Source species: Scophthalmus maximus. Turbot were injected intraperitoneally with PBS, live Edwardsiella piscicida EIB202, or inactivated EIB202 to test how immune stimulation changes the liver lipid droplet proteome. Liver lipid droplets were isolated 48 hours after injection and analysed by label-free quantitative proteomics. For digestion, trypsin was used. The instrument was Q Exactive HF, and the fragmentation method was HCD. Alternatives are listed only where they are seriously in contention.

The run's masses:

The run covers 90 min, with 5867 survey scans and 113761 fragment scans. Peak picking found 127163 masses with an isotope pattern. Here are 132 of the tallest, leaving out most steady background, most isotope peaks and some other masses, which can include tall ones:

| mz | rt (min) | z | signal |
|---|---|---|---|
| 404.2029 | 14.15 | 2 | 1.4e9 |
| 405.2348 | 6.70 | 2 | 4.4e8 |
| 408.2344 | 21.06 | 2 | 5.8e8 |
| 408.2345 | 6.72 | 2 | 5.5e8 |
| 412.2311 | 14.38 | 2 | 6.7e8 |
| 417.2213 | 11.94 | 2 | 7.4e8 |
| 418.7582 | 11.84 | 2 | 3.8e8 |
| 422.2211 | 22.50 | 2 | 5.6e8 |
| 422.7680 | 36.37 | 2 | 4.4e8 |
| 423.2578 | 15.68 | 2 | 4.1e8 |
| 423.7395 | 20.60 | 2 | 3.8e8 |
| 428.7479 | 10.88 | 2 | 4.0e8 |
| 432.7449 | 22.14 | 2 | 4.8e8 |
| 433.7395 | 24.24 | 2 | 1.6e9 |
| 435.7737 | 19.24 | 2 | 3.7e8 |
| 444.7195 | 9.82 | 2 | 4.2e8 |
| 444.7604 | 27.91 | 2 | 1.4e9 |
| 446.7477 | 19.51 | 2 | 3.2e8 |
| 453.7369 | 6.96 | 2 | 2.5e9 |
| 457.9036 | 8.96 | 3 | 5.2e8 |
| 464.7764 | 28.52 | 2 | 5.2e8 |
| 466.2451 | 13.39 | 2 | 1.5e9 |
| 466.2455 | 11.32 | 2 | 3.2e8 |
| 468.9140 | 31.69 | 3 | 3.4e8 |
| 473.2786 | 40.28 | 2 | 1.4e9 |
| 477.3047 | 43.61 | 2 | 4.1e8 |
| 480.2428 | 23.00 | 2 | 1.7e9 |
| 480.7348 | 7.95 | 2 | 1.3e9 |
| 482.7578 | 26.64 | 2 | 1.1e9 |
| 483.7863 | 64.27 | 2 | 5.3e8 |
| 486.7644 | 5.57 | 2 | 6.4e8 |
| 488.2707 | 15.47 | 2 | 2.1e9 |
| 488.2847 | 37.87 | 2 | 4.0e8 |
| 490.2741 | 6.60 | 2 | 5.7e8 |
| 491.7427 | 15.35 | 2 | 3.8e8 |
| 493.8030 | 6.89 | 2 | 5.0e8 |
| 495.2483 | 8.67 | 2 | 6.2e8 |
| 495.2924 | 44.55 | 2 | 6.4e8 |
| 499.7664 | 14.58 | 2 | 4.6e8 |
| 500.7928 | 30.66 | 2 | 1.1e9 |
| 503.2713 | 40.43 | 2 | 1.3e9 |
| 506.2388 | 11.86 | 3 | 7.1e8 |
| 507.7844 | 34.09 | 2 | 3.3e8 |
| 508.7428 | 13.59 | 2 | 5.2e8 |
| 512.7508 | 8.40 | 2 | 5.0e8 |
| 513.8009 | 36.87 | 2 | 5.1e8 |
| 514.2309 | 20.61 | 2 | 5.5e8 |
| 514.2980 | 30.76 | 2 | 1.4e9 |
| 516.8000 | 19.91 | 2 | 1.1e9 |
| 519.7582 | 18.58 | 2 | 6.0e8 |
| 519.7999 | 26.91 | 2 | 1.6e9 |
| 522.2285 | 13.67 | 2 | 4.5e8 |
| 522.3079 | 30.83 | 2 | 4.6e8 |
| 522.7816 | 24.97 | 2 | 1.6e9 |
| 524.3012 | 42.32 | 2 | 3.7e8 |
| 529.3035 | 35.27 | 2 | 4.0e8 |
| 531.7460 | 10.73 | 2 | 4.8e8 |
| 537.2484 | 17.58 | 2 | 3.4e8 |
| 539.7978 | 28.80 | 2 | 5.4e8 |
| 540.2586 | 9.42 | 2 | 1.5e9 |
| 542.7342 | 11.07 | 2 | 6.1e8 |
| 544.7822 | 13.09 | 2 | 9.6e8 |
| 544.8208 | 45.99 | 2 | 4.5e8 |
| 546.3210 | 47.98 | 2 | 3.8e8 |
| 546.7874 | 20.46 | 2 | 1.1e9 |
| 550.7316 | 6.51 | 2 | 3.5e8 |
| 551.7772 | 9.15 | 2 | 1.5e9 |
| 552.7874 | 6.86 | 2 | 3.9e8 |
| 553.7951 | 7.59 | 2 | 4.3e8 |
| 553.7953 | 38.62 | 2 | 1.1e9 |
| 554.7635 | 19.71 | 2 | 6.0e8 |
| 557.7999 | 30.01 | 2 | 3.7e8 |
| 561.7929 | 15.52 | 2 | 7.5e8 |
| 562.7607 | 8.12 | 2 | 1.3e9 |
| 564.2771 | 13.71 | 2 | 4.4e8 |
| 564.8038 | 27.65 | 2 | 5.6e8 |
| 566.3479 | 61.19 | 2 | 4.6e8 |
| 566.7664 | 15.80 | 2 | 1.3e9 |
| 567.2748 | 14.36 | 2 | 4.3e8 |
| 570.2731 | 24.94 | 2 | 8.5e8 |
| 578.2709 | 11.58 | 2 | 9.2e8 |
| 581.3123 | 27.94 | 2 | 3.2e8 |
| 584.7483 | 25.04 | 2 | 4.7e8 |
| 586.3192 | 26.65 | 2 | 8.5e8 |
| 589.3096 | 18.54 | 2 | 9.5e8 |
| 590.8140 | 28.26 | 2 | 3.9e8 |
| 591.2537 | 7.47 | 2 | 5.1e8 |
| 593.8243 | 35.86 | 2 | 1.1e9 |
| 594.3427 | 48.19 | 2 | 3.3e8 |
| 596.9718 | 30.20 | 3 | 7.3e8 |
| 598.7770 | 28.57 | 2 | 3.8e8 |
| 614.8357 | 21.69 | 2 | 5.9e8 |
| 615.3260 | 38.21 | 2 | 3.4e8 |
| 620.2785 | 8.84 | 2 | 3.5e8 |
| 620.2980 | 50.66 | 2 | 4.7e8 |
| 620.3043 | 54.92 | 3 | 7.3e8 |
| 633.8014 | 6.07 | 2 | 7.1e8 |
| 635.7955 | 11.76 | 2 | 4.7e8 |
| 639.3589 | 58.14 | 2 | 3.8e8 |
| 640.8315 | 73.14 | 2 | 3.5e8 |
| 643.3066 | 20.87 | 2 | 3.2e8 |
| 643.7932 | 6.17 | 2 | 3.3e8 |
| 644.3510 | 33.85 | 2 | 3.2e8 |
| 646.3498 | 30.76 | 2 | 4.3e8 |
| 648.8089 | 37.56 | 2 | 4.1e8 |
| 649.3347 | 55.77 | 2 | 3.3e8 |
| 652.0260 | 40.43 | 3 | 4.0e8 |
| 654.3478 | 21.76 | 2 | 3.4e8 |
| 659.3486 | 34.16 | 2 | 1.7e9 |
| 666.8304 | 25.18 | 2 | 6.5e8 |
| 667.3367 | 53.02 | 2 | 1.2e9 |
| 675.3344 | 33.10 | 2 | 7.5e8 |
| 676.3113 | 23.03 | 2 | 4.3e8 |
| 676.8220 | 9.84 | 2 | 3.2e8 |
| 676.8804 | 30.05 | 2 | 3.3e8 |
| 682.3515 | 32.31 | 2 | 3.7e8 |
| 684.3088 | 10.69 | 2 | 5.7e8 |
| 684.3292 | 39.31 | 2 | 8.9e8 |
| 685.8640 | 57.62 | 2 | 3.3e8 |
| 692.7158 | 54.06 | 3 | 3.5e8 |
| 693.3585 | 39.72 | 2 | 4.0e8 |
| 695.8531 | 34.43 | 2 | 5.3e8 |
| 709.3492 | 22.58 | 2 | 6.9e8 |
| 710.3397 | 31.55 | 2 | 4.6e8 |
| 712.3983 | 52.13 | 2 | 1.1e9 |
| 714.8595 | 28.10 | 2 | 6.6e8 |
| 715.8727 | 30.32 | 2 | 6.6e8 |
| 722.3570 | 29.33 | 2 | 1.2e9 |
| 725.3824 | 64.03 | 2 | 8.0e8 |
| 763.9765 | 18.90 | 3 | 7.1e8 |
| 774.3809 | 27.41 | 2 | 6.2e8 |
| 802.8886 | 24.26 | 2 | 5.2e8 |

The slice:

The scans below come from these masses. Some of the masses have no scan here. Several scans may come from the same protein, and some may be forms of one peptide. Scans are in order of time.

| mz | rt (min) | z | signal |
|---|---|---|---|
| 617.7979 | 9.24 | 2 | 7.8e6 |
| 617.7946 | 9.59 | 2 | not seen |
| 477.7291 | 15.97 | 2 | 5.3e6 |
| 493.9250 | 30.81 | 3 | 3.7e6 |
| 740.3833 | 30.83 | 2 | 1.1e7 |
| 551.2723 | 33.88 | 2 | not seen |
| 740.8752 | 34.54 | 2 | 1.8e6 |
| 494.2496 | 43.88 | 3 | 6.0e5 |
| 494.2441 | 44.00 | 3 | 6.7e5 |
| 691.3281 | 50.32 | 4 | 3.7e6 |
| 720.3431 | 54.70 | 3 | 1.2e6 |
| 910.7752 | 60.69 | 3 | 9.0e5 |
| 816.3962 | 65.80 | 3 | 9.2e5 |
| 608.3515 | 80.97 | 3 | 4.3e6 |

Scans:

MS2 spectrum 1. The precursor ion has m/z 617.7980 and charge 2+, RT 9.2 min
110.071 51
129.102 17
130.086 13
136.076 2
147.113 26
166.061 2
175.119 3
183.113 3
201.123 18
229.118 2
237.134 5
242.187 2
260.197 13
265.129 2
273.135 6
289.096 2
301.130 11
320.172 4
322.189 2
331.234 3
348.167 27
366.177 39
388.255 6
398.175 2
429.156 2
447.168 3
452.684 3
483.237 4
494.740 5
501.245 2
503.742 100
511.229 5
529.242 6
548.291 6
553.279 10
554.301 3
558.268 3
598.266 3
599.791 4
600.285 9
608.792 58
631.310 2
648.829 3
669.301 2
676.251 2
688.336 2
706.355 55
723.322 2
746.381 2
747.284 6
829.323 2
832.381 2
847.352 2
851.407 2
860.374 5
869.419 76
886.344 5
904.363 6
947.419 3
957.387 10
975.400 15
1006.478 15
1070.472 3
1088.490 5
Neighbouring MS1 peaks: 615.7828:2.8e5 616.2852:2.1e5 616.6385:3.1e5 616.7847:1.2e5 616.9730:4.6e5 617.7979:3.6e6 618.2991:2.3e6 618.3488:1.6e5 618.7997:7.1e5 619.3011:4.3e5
Annotation: H immonium (110.071); y1-H2O (129.102); y1-NH3 (130.086); Y immonium (136.076); y1 (147.113); a2 (201.123); b2 (229.118); int VH (237.134); y2-H2O (242.187); y2 (260.197); int HY-CO (273.135); int AC(cam)G (289.096); int HY (301.130); y3 (331.234); b3-H2O (348.167); b3 (366.177); y4 (388.255); b8²⁺ (452.684); y9-H2O²⁺ (494.740); a4 (501.245); y9²⁺ (503.742); b4-H2O (511.229); b4 (529.242); y5 (548.291); y10²⁺ (553.279); b5-H2O (598.266); precursor-H2O²⁺ (608.792); b6-H2O (669.301); y7 (706.355); b7-H2O (829.323); y8-H2O (851.407); y8 (869.419); b8-H2O (886.344); b8 (904.363); b9-H2O (957.387); b9 (975.400); y9 (1006.478); b10-H2O (1070.472); b10 (1088.490)
Putative peptide: EVHYSAC(cam)GALK
Probability: 99%
Protein: Putative catenin delta-1-like (SMAX5B_019785, A0A2U9BQZ3)

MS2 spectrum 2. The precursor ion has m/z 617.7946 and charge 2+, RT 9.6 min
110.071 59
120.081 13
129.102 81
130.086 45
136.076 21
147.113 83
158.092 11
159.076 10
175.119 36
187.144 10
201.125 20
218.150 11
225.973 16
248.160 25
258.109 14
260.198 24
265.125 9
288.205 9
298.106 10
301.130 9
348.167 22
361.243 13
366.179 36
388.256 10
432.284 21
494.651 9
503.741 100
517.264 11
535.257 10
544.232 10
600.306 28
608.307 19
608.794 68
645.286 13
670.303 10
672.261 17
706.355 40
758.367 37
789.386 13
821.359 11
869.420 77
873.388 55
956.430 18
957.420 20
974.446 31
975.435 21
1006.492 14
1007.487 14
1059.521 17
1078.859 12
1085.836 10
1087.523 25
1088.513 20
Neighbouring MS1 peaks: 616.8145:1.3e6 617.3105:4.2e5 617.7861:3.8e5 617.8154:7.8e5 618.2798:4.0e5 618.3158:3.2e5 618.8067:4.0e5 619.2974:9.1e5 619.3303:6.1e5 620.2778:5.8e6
Same precursor as scan 1 and at about the same time. Shared peaks include scan 1's b3, y1, y2, y4, y7, y8, y9 and y9²⁺.
Annotation: H immonium (110.071); y1-H2O (129.102); y1-NH3 (130.086); Y immonium (136.076); y1 (147.113); int SA (159.076); a2 (201.125); y2 (260.198); int HY (301.130); b3-H2O (348.167); b3 (366.179); y4 (388.256); y9²⁺ (503.741); precursor-H2O²⁺ (608.794); y7 (706.355); y8 (869.420); y9 (1006.492); y9 isotope (1007.487); y10-H2O (1087.523); y10-NH3 (1088.513)
Putative peptide: EVHYSAC(cam)GALK
Probability: 90%
Protein: Putative catenin delta-1-like (SMAX5B_019785, A0A2U9BQZ3)
Probably mixed in: REEETLDTIK [z=2] - y3 (361.243); b5 (645.286); b6 (758.367); b8 (974.446)

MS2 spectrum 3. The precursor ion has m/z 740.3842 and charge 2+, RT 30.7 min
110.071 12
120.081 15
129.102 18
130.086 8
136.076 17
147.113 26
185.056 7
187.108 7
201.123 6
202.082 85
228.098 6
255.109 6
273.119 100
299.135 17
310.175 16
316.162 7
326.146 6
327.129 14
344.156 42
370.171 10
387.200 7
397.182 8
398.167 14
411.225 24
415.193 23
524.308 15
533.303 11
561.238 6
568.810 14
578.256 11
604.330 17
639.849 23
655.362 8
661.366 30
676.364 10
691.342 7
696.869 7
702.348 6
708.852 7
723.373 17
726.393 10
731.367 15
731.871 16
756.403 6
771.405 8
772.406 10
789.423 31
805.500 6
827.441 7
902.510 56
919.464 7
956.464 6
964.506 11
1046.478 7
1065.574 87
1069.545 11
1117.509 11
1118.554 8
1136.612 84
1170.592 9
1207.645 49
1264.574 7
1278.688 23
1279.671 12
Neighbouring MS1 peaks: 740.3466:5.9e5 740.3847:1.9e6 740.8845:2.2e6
Annotation: H immonium (110.071); y1-H2O (129.102); y1-NH3 (130.086); Y immonium (136.076); y1 (147.113); b2-NH3 (185.056); b2 (202.082); b3-H2O (255.109); b3 (273.119); y2 (310.175); a4 (316.162); b4-H2O (326.146); b4-NH3 (327.129); b4 (344.156); a5 (387.200); b5-H2O (397.182); b5-NH3 (398.167); y3 (411.225); b5 (415.193); y4 (524.308); b6-NH3 (561.238); y9²⁺ (568.810); b6 (578.256); y10²⁺ (604.330); y11²⁺ (639.849); y5 (661.366); b7 (691.342); y12²⁺ (696.869); precursor-NH3²⁺ (731.871); y6-NH3 (772.406); y6 (789.423); y7 (902.510); b9 (956.464); y8 (1065.574); b10 (1069.545); y9 (1136.612); b11 (1170.592); y10 (1207.645); y11 (1278.688)
Putative peptide: SNAAAYLQHLTYK
Probability: 99%
Protein: Putative catenin delta-1-like (SMAX5B_019785, A0A2U9BQZ3)

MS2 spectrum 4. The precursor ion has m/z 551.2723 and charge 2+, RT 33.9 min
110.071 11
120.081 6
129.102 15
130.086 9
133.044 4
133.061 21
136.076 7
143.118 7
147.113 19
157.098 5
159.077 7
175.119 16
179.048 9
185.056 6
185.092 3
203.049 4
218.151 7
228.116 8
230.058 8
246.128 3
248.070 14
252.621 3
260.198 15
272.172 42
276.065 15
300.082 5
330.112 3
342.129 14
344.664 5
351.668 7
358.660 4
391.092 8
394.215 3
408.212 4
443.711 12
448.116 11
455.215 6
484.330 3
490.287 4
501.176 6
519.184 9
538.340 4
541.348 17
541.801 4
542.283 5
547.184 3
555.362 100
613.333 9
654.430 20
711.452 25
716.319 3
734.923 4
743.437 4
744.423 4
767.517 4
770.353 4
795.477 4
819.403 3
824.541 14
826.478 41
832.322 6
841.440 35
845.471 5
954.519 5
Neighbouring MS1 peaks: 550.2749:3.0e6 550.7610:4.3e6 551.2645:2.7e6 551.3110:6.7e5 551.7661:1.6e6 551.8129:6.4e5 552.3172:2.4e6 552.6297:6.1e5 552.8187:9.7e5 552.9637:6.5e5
Annotation: C(cam) immonium (133.044); y1 (175.119); a2 (248.070); b2 (276.065); b3 (391.092); b4 (448.116); a5 (519.184); y5-NH3 (538.340); b5 (547.184); y5 (555.362); y6 (654.430); y7 (711.452); y8 (826.478)
Putative peptide: N(deam)C(cam)DGVPALVR
Probability: 99%
Protein: Putative catenin delta-1-like (SMAX5B_019785, A0A2U9BQZ3)

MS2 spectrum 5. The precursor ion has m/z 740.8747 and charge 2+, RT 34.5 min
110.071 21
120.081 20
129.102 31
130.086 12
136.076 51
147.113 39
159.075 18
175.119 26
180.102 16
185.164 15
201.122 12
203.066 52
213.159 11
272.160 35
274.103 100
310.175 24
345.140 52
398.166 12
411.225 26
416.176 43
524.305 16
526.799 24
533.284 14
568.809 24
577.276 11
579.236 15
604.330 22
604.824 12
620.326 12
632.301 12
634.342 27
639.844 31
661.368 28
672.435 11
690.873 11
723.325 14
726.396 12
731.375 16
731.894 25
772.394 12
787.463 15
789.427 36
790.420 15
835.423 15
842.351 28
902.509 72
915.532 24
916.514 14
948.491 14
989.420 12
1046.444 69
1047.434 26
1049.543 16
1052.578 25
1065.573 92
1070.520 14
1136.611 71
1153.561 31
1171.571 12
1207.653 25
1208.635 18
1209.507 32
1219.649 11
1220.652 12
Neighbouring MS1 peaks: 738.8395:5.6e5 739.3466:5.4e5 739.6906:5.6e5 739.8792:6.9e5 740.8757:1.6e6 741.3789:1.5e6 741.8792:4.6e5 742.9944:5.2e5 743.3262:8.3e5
Compared with scan 3, this peptide measures about 0.98 Da heavier. Recurring here: scan 3's y6, y7, y8, y9, y9²⁺, y10, y10²⁺ and y11²⁺. Shifted by that mass: that scan's b2 to 203.066, b3 to 274.103, b4 to 345.140, b5 to 416.176, b6 to 579.236.
Annotation: H immonium (110.071); y1-H2O (129.102); y1-NH3 (130.086); Y immonium (136.076); y1 (147.113); b2 (203.066); b3 (274.103); y2 (310.175); b4 (345.140); b5-H2O (398.166); y3 (411.225); b5 (416.176); y4 (524.305); y8²⁺ (533.284); y9²⁺ (568.809); b11-H2O²⁺ (577.276); b6 (579.236); y10²⁺ (604.330); y11²⁺ (639.844); y5 (661.368); y6-NH3 (772.394); y6 (789.427); y7 (902.509); y8 (1065.573); b10 (1070.520); y9 (1136.611); b11-H2O (1153.561); b11 (1171.571); y10 (1207.653)
Putative peptide: SN(deam)AAAYLQHLTYK
Probability: 98%
Protein: Putative catenin delta-1-like (SMAX5B_019785, A0A2U9BQZ3)

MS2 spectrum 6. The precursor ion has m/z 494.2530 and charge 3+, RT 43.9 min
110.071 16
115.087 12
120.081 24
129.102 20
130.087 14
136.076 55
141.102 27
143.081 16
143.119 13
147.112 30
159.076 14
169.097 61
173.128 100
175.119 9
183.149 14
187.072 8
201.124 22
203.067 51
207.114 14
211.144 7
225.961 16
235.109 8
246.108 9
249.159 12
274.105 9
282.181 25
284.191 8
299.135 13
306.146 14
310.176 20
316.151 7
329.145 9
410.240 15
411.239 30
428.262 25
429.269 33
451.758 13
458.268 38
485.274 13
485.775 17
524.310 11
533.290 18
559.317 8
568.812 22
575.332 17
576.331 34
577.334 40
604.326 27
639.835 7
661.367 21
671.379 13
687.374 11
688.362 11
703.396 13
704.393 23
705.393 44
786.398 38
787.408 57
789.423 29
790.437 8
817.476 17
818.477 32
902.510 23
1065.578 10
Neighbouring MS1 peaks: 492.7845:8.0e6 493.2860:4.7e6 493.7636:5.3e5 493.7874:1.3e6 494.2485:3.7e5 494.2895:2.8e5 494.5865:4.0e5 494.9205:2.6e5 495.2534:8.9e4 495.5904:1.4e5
Same neutral mass as scan 5, in a different charge state, but 9 min later. The peaks in common include scan 5's y5, y6, y7, y8, y8²⁺, y9²⁺, y10²⁺ and y11²⁺.
Annotation: H immonium (110.071); y1-H2O (129.102); y1-NH3 (130.087); Y immonium (136.076); y1 (147.112); b2 (203.067); a3 (246.108); b3 (274.105); int AAY (306.146); y2 (310.176); int N(deam)AAA (329.145); y7²⁺ (451.758); y4 (524.310); y8²⁺ (533.290); y9²⁺ (568.812); y10²⁺ (604.326); y11²⁺ (639.835); y5 (661.367); y12-H2O²⁺ (688.362); y6 (789.423); y7 (902.510); y8 (1065.578)
Putative peptide: SN(deam)AAAYLQHLTYK
Probability: 98%
Protein: Putative catenin delta-1-like (SMAX5B_019785, A0A2U9BQZ3)

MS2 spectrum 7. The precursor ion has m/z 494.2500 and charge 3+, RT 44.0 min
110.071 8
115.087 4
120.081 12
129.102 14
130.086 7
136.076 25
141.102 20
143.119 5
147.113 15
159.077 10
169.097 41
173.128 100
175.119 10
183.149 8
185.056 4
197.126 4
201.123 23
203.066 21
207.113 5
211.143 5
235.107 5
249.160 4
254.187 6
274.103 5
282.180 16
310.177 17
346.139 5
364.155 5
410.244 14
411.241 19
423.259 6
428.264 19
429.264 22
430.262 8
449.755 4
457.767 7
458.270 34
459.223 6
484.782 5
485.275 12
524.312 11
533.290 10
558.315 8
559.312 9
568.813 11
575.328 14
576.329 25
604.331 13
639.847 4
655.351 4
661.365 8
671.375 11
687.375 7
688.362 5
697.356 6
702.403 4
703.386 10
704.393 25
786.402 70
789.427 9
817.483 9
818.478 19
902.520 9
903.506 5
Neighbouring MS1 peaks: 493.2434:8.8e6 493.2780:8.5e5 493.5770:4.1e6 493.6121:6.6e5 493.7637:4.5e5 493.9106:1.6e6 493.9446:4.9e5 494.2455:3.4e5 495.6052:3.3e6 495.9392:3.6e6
Same neutral mass as scan 5, at another charge, but 9 min later. Shared peaks include scan 5's y4, y5, y6, y7, y8²⁺, y9²⁺, y10²⁺ and y11²⁺.
Annotation: H immonium (110.071); y1-H2O (129.102); y1-NH3 (130.086); Y immonium (136.076); y1 (147.113); b2-H2O (185.056); b2 (203.066); b3 (274.103); y2 (310.177); y4 (524.312); y8²⁺ (533.290); y9²⁺ (568.813); y10²⁺ (604.331); y11²⁺ (639.847); y5 (661.365); y12-H2O²⁺ (688.362); y12²⁺ (697.356); y6 (789.427); y7 (902.520)
Putative peptide: SN(deam)AAAYLQHLTYK
Probability: 98%
Protein: Putative catenin delta-1-like (SMAX5B_019785, A0A2U9BQZ3)

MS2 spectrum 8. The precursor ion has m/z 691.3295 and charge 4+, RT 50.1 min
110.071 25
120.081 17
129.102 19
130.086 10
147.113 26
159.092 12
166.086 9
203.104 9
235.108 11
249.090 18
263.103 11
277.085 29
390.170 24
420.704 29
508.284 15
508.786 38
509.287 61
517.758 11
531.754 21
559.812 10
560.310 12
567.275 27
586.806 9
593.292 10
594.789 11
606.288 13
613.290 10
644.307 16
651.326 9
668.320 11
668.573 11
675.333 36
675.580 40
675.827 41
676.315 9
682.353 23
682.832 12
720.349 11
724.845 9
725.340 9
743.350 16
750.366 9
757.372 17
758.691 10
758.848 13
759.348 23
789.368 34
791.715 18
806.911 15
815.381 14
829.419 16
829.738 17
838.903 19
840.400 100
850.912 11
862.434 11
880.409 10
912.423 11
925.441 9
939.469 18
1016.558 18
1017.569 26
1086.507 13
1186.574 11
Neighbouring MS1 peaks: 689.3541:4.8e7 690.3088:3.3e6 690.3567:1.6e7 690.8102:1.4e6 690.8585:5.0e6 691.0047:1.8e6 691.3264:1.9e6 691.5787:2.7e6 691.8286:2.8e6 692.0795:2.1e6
Annotation: H immonium (110.071); y1-H2O (129.102); y1-NH3 (130.086); y1 (147.113); W immonium (159.092); a2 (249.090); b2 (277.085); b3 (390.170); y7²⁺ (420.704); b9²⁺ (531.754); b10²⁺ (567.275); y10²⁺ (593.292); y5 (606.288); y16³⁺ (613.290); precursor-CH4SO⁴⁺ (675.333); precursor-CH4SO⁴⁺ isotope (675.580); precursor-CH4SO⁴⁺ 2nd isotope (675.827); y19³⁺ (720.349); b13²⁺ (724.845); y6-H2O (725.340); y6 (743.350); y20³⁺ (758.691); y13²⁺ (758.848); y13²⁺ isotope (759.348); b14²⁺ (789.368); y21³⁺ (791.715); y14²⁺ (815.381); b15²⁺ (838.903); y7 (840.400); b16²⁺ (912.423); b8 (925.441); y8 (939.469); y9 (1086.507)
Putative peptide: M(ox)EIVDHALHALSDEVM(ox)VPHSGWEK
Probability: 99%
Protein: Putative catenin delta-1-like (SMAX5B_019785, A0A2U9BQZ3)

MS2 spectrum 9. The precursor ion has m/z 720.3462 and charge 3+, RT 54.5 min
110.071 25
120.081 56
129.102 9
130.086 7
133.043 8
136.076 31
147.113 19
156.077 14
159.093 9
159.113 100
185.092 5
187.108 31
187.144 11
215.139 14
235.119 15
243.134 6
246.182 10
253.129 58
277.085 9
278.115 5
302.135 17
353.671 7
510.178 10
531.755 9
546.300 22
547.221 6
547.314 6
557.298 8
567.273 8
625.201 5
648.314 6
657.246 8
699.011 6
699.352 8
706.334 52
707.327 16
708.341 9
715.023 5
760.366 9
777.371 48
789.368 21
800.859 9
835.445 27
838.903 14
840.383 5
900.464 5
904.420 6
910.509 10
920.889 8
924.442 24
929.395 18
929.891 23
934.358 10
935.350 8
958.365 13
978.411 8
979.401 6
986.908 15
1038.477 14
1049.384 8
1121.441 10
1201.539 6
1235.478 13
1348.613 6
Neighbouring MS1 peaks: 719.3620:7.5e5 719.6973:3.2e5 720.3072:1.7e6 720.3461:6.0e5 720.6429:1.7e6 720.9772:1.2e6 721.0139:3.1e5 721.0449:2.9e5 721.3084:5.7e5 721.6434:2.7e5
Relative to scan 8, the neutral mass is about 603.27 Da lighter. The peaks in common include that scan's b2, b9²⁺, b10²⁺, b14²⁺ and b15²⁺.
Annotation: H immonium (110.071); y1 (156.077); y2-H2O (235.119); y2 (253.129); b2 (277.085); b9²⁺ (531.755); b10²⁺ (567.273); precursor-CH4SO³⁺ (699.011); b14²⁺ (789.368); b15²⁺ (838.903); b16²⁺ (904.420)
Putative peptide: M(ox)EIVDHALHALSDEVMVPH
Probability: 90%
Protein: Putative catenin delta-1-like (SMAX5B_019785, A0A2U9BQZ3)

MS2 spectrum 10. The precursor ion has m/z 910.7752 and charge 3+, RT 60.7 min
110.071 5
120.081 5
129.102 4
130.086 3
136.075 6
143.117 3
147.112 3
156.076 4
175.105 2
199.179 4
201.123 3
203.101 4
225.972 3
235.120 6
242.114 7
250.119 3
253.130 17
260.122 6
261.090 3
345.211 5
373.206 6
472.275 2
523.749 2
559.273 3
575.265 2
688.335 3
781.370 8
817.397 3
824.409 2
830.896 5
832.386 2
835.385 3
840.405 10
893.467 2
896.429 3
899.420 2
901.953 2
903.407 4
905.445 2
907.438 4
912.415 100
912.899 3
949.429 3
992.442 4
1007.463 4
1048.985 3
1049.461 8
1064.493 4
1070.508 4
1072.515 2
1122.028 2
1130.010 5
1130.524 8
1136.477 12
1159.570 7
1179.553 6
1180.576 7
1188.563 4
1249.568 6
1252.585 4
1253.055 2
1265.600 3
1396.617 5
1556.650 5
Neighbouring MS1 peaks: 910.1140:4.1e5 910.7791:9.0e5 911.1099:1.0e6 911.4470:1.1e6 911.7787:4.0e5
Compared with scan 8, this peptide measures about 31.99 Da lighter. Recurring here: scan 8's y1 and y7. Moved by the same mass, divided by the ion's charge: scan 8's b16²⁺ to 896.429.
Annotation: H immonium (110.071); y1-H2O (129.102); y1-NH3 (130.086); y1 (147.112); b2 (261.090); b9²⁺ (523.749); b10²⁺ (559.273); b14²⁺ (781.370); b15²⁺ (830.896); y7 (840.405); b16²⁺ (896.429); y9 (1070.508); y12-NH3 (1396.617)
Putative peptide: MEIVDHALHALSDEVMVPHSGWEK
Probability: 90%
Protein: Putative catenin delta-1-like (SMAX5B_019785, A0A2U9BQZ3)

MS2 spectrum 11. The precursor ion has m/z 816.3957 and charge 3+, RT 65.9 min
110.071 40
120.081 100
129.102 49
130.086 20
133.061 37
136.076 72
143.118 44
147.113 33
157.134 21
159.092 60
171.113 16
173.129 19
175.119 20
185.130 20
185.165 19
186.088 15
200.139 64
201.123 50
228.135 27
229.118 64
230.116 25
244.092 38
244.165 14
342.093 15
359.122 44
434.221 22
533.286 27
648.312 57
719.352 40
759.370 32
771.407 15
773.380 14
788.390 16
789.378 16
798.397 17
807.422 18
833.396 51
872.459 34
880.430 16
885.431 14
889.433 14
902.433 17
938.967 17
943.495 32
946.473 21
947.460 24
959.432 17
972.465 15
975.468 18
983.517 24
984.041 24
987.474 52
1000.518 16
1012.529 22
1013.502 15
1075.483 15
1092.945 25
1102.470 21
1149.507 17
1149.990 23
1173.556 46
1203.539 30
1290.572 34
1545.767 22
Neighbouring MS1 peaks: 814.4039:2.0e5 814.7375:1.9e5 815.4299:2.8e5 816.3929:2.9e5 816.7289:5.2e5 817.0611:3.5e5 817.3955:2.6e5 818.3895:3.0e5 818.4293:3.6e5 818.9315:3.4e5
Annotation: H immonium (110.071); y1-H2O (129.102); y1-NH3 (130.086); y1 (147.113); W immonium (159.092); b2 (244.092); b3-NH3 (342.093); b3 (359.122); y7 (759.370); y14²⁺ (773.380); y8 (872.459); y16²⁺ (880.430); y9 (987.474); y10 (1173.556); y14 (1545.767)
Putative peptide: DQDLTDTITGTLWN(deam)LSSHDSVK
Probability: 90%
Protein: Putative catenin delta-1-like (SMAX5B_019785, A0A2U9BQZ3)

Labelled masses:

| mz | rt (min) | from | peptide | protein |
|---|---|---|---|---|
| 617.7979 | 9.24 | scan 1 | EVHYSAC(cam)GALK | Putative catenin delta-1-like (A0A2U9BQZ3) |
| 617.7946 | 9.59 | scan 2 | EVHYSAC(cam)GALK | Putative catenin delta-1-like (A0A2U9BQZ3) |
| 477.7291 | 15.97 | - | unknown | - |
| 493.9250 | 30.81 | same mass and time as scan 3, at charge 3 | SNAAAYLQHLTYK | Putative catenin delta-1-like (A0A2U9BQZ3) |
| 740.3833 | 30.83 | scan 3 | SNAAAYLQHLTYK | Putative catenin delta-1-like (A0A2U9BQZ3) |
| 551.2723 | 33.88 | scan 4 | N(deam)C(cam)DGVPALVR | Putative catenin delta-1-like (A0A2U9BQZ3) |
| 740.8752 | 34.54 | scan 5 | SN(deam)AAAYLQHLTYK | Putative catenin delta-1-like (A0A2U9BQZ3) |
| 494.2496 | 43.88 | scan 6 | SN(deam)AAAYLQHLTYK | Putative catenin delta-1-like (A0A2U9BQZ3) |
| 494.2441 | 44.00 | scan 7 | SN(deam)AAAYLQHLTYK | Putative catenin delta-1-like (A0A2U9BQZ3) |
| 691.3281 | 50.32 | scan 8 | M(ox)EIVDHALHALSDEVM(ox)VPHSGWEK | Putative catenin delta-1-like (A0A2U9BQZ3) |
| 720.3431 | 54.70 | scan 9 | M(ox)EIVDHALHALSDEVMVPH | Putative catenin delta-1-like (A0A2U9BQZ3) |
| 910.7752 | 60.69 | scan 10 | MEIVDHALHALSDEVMVPHSGWEK | Putative catenin delta-1-like (A0A2U9BQZ3) |
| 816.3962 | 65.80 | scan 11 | DQDLTDTITGTLWN(deam)LSSHDSVK | Putative catenin delta-1-like (A0A2U9BQZ3) |
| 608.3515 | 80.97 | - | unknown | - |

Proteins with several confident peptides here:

- Scans 1, 2, 3, 4, 5, 6, 7, 8, 9, 10 and 11: 6 peptides of Putative catenin delta-1-like (SMAX5B_019785, A0A2U9BQZ3). These scans cover residues 366-378, 405-415, 431-440 and 447-492 of its 946 residues.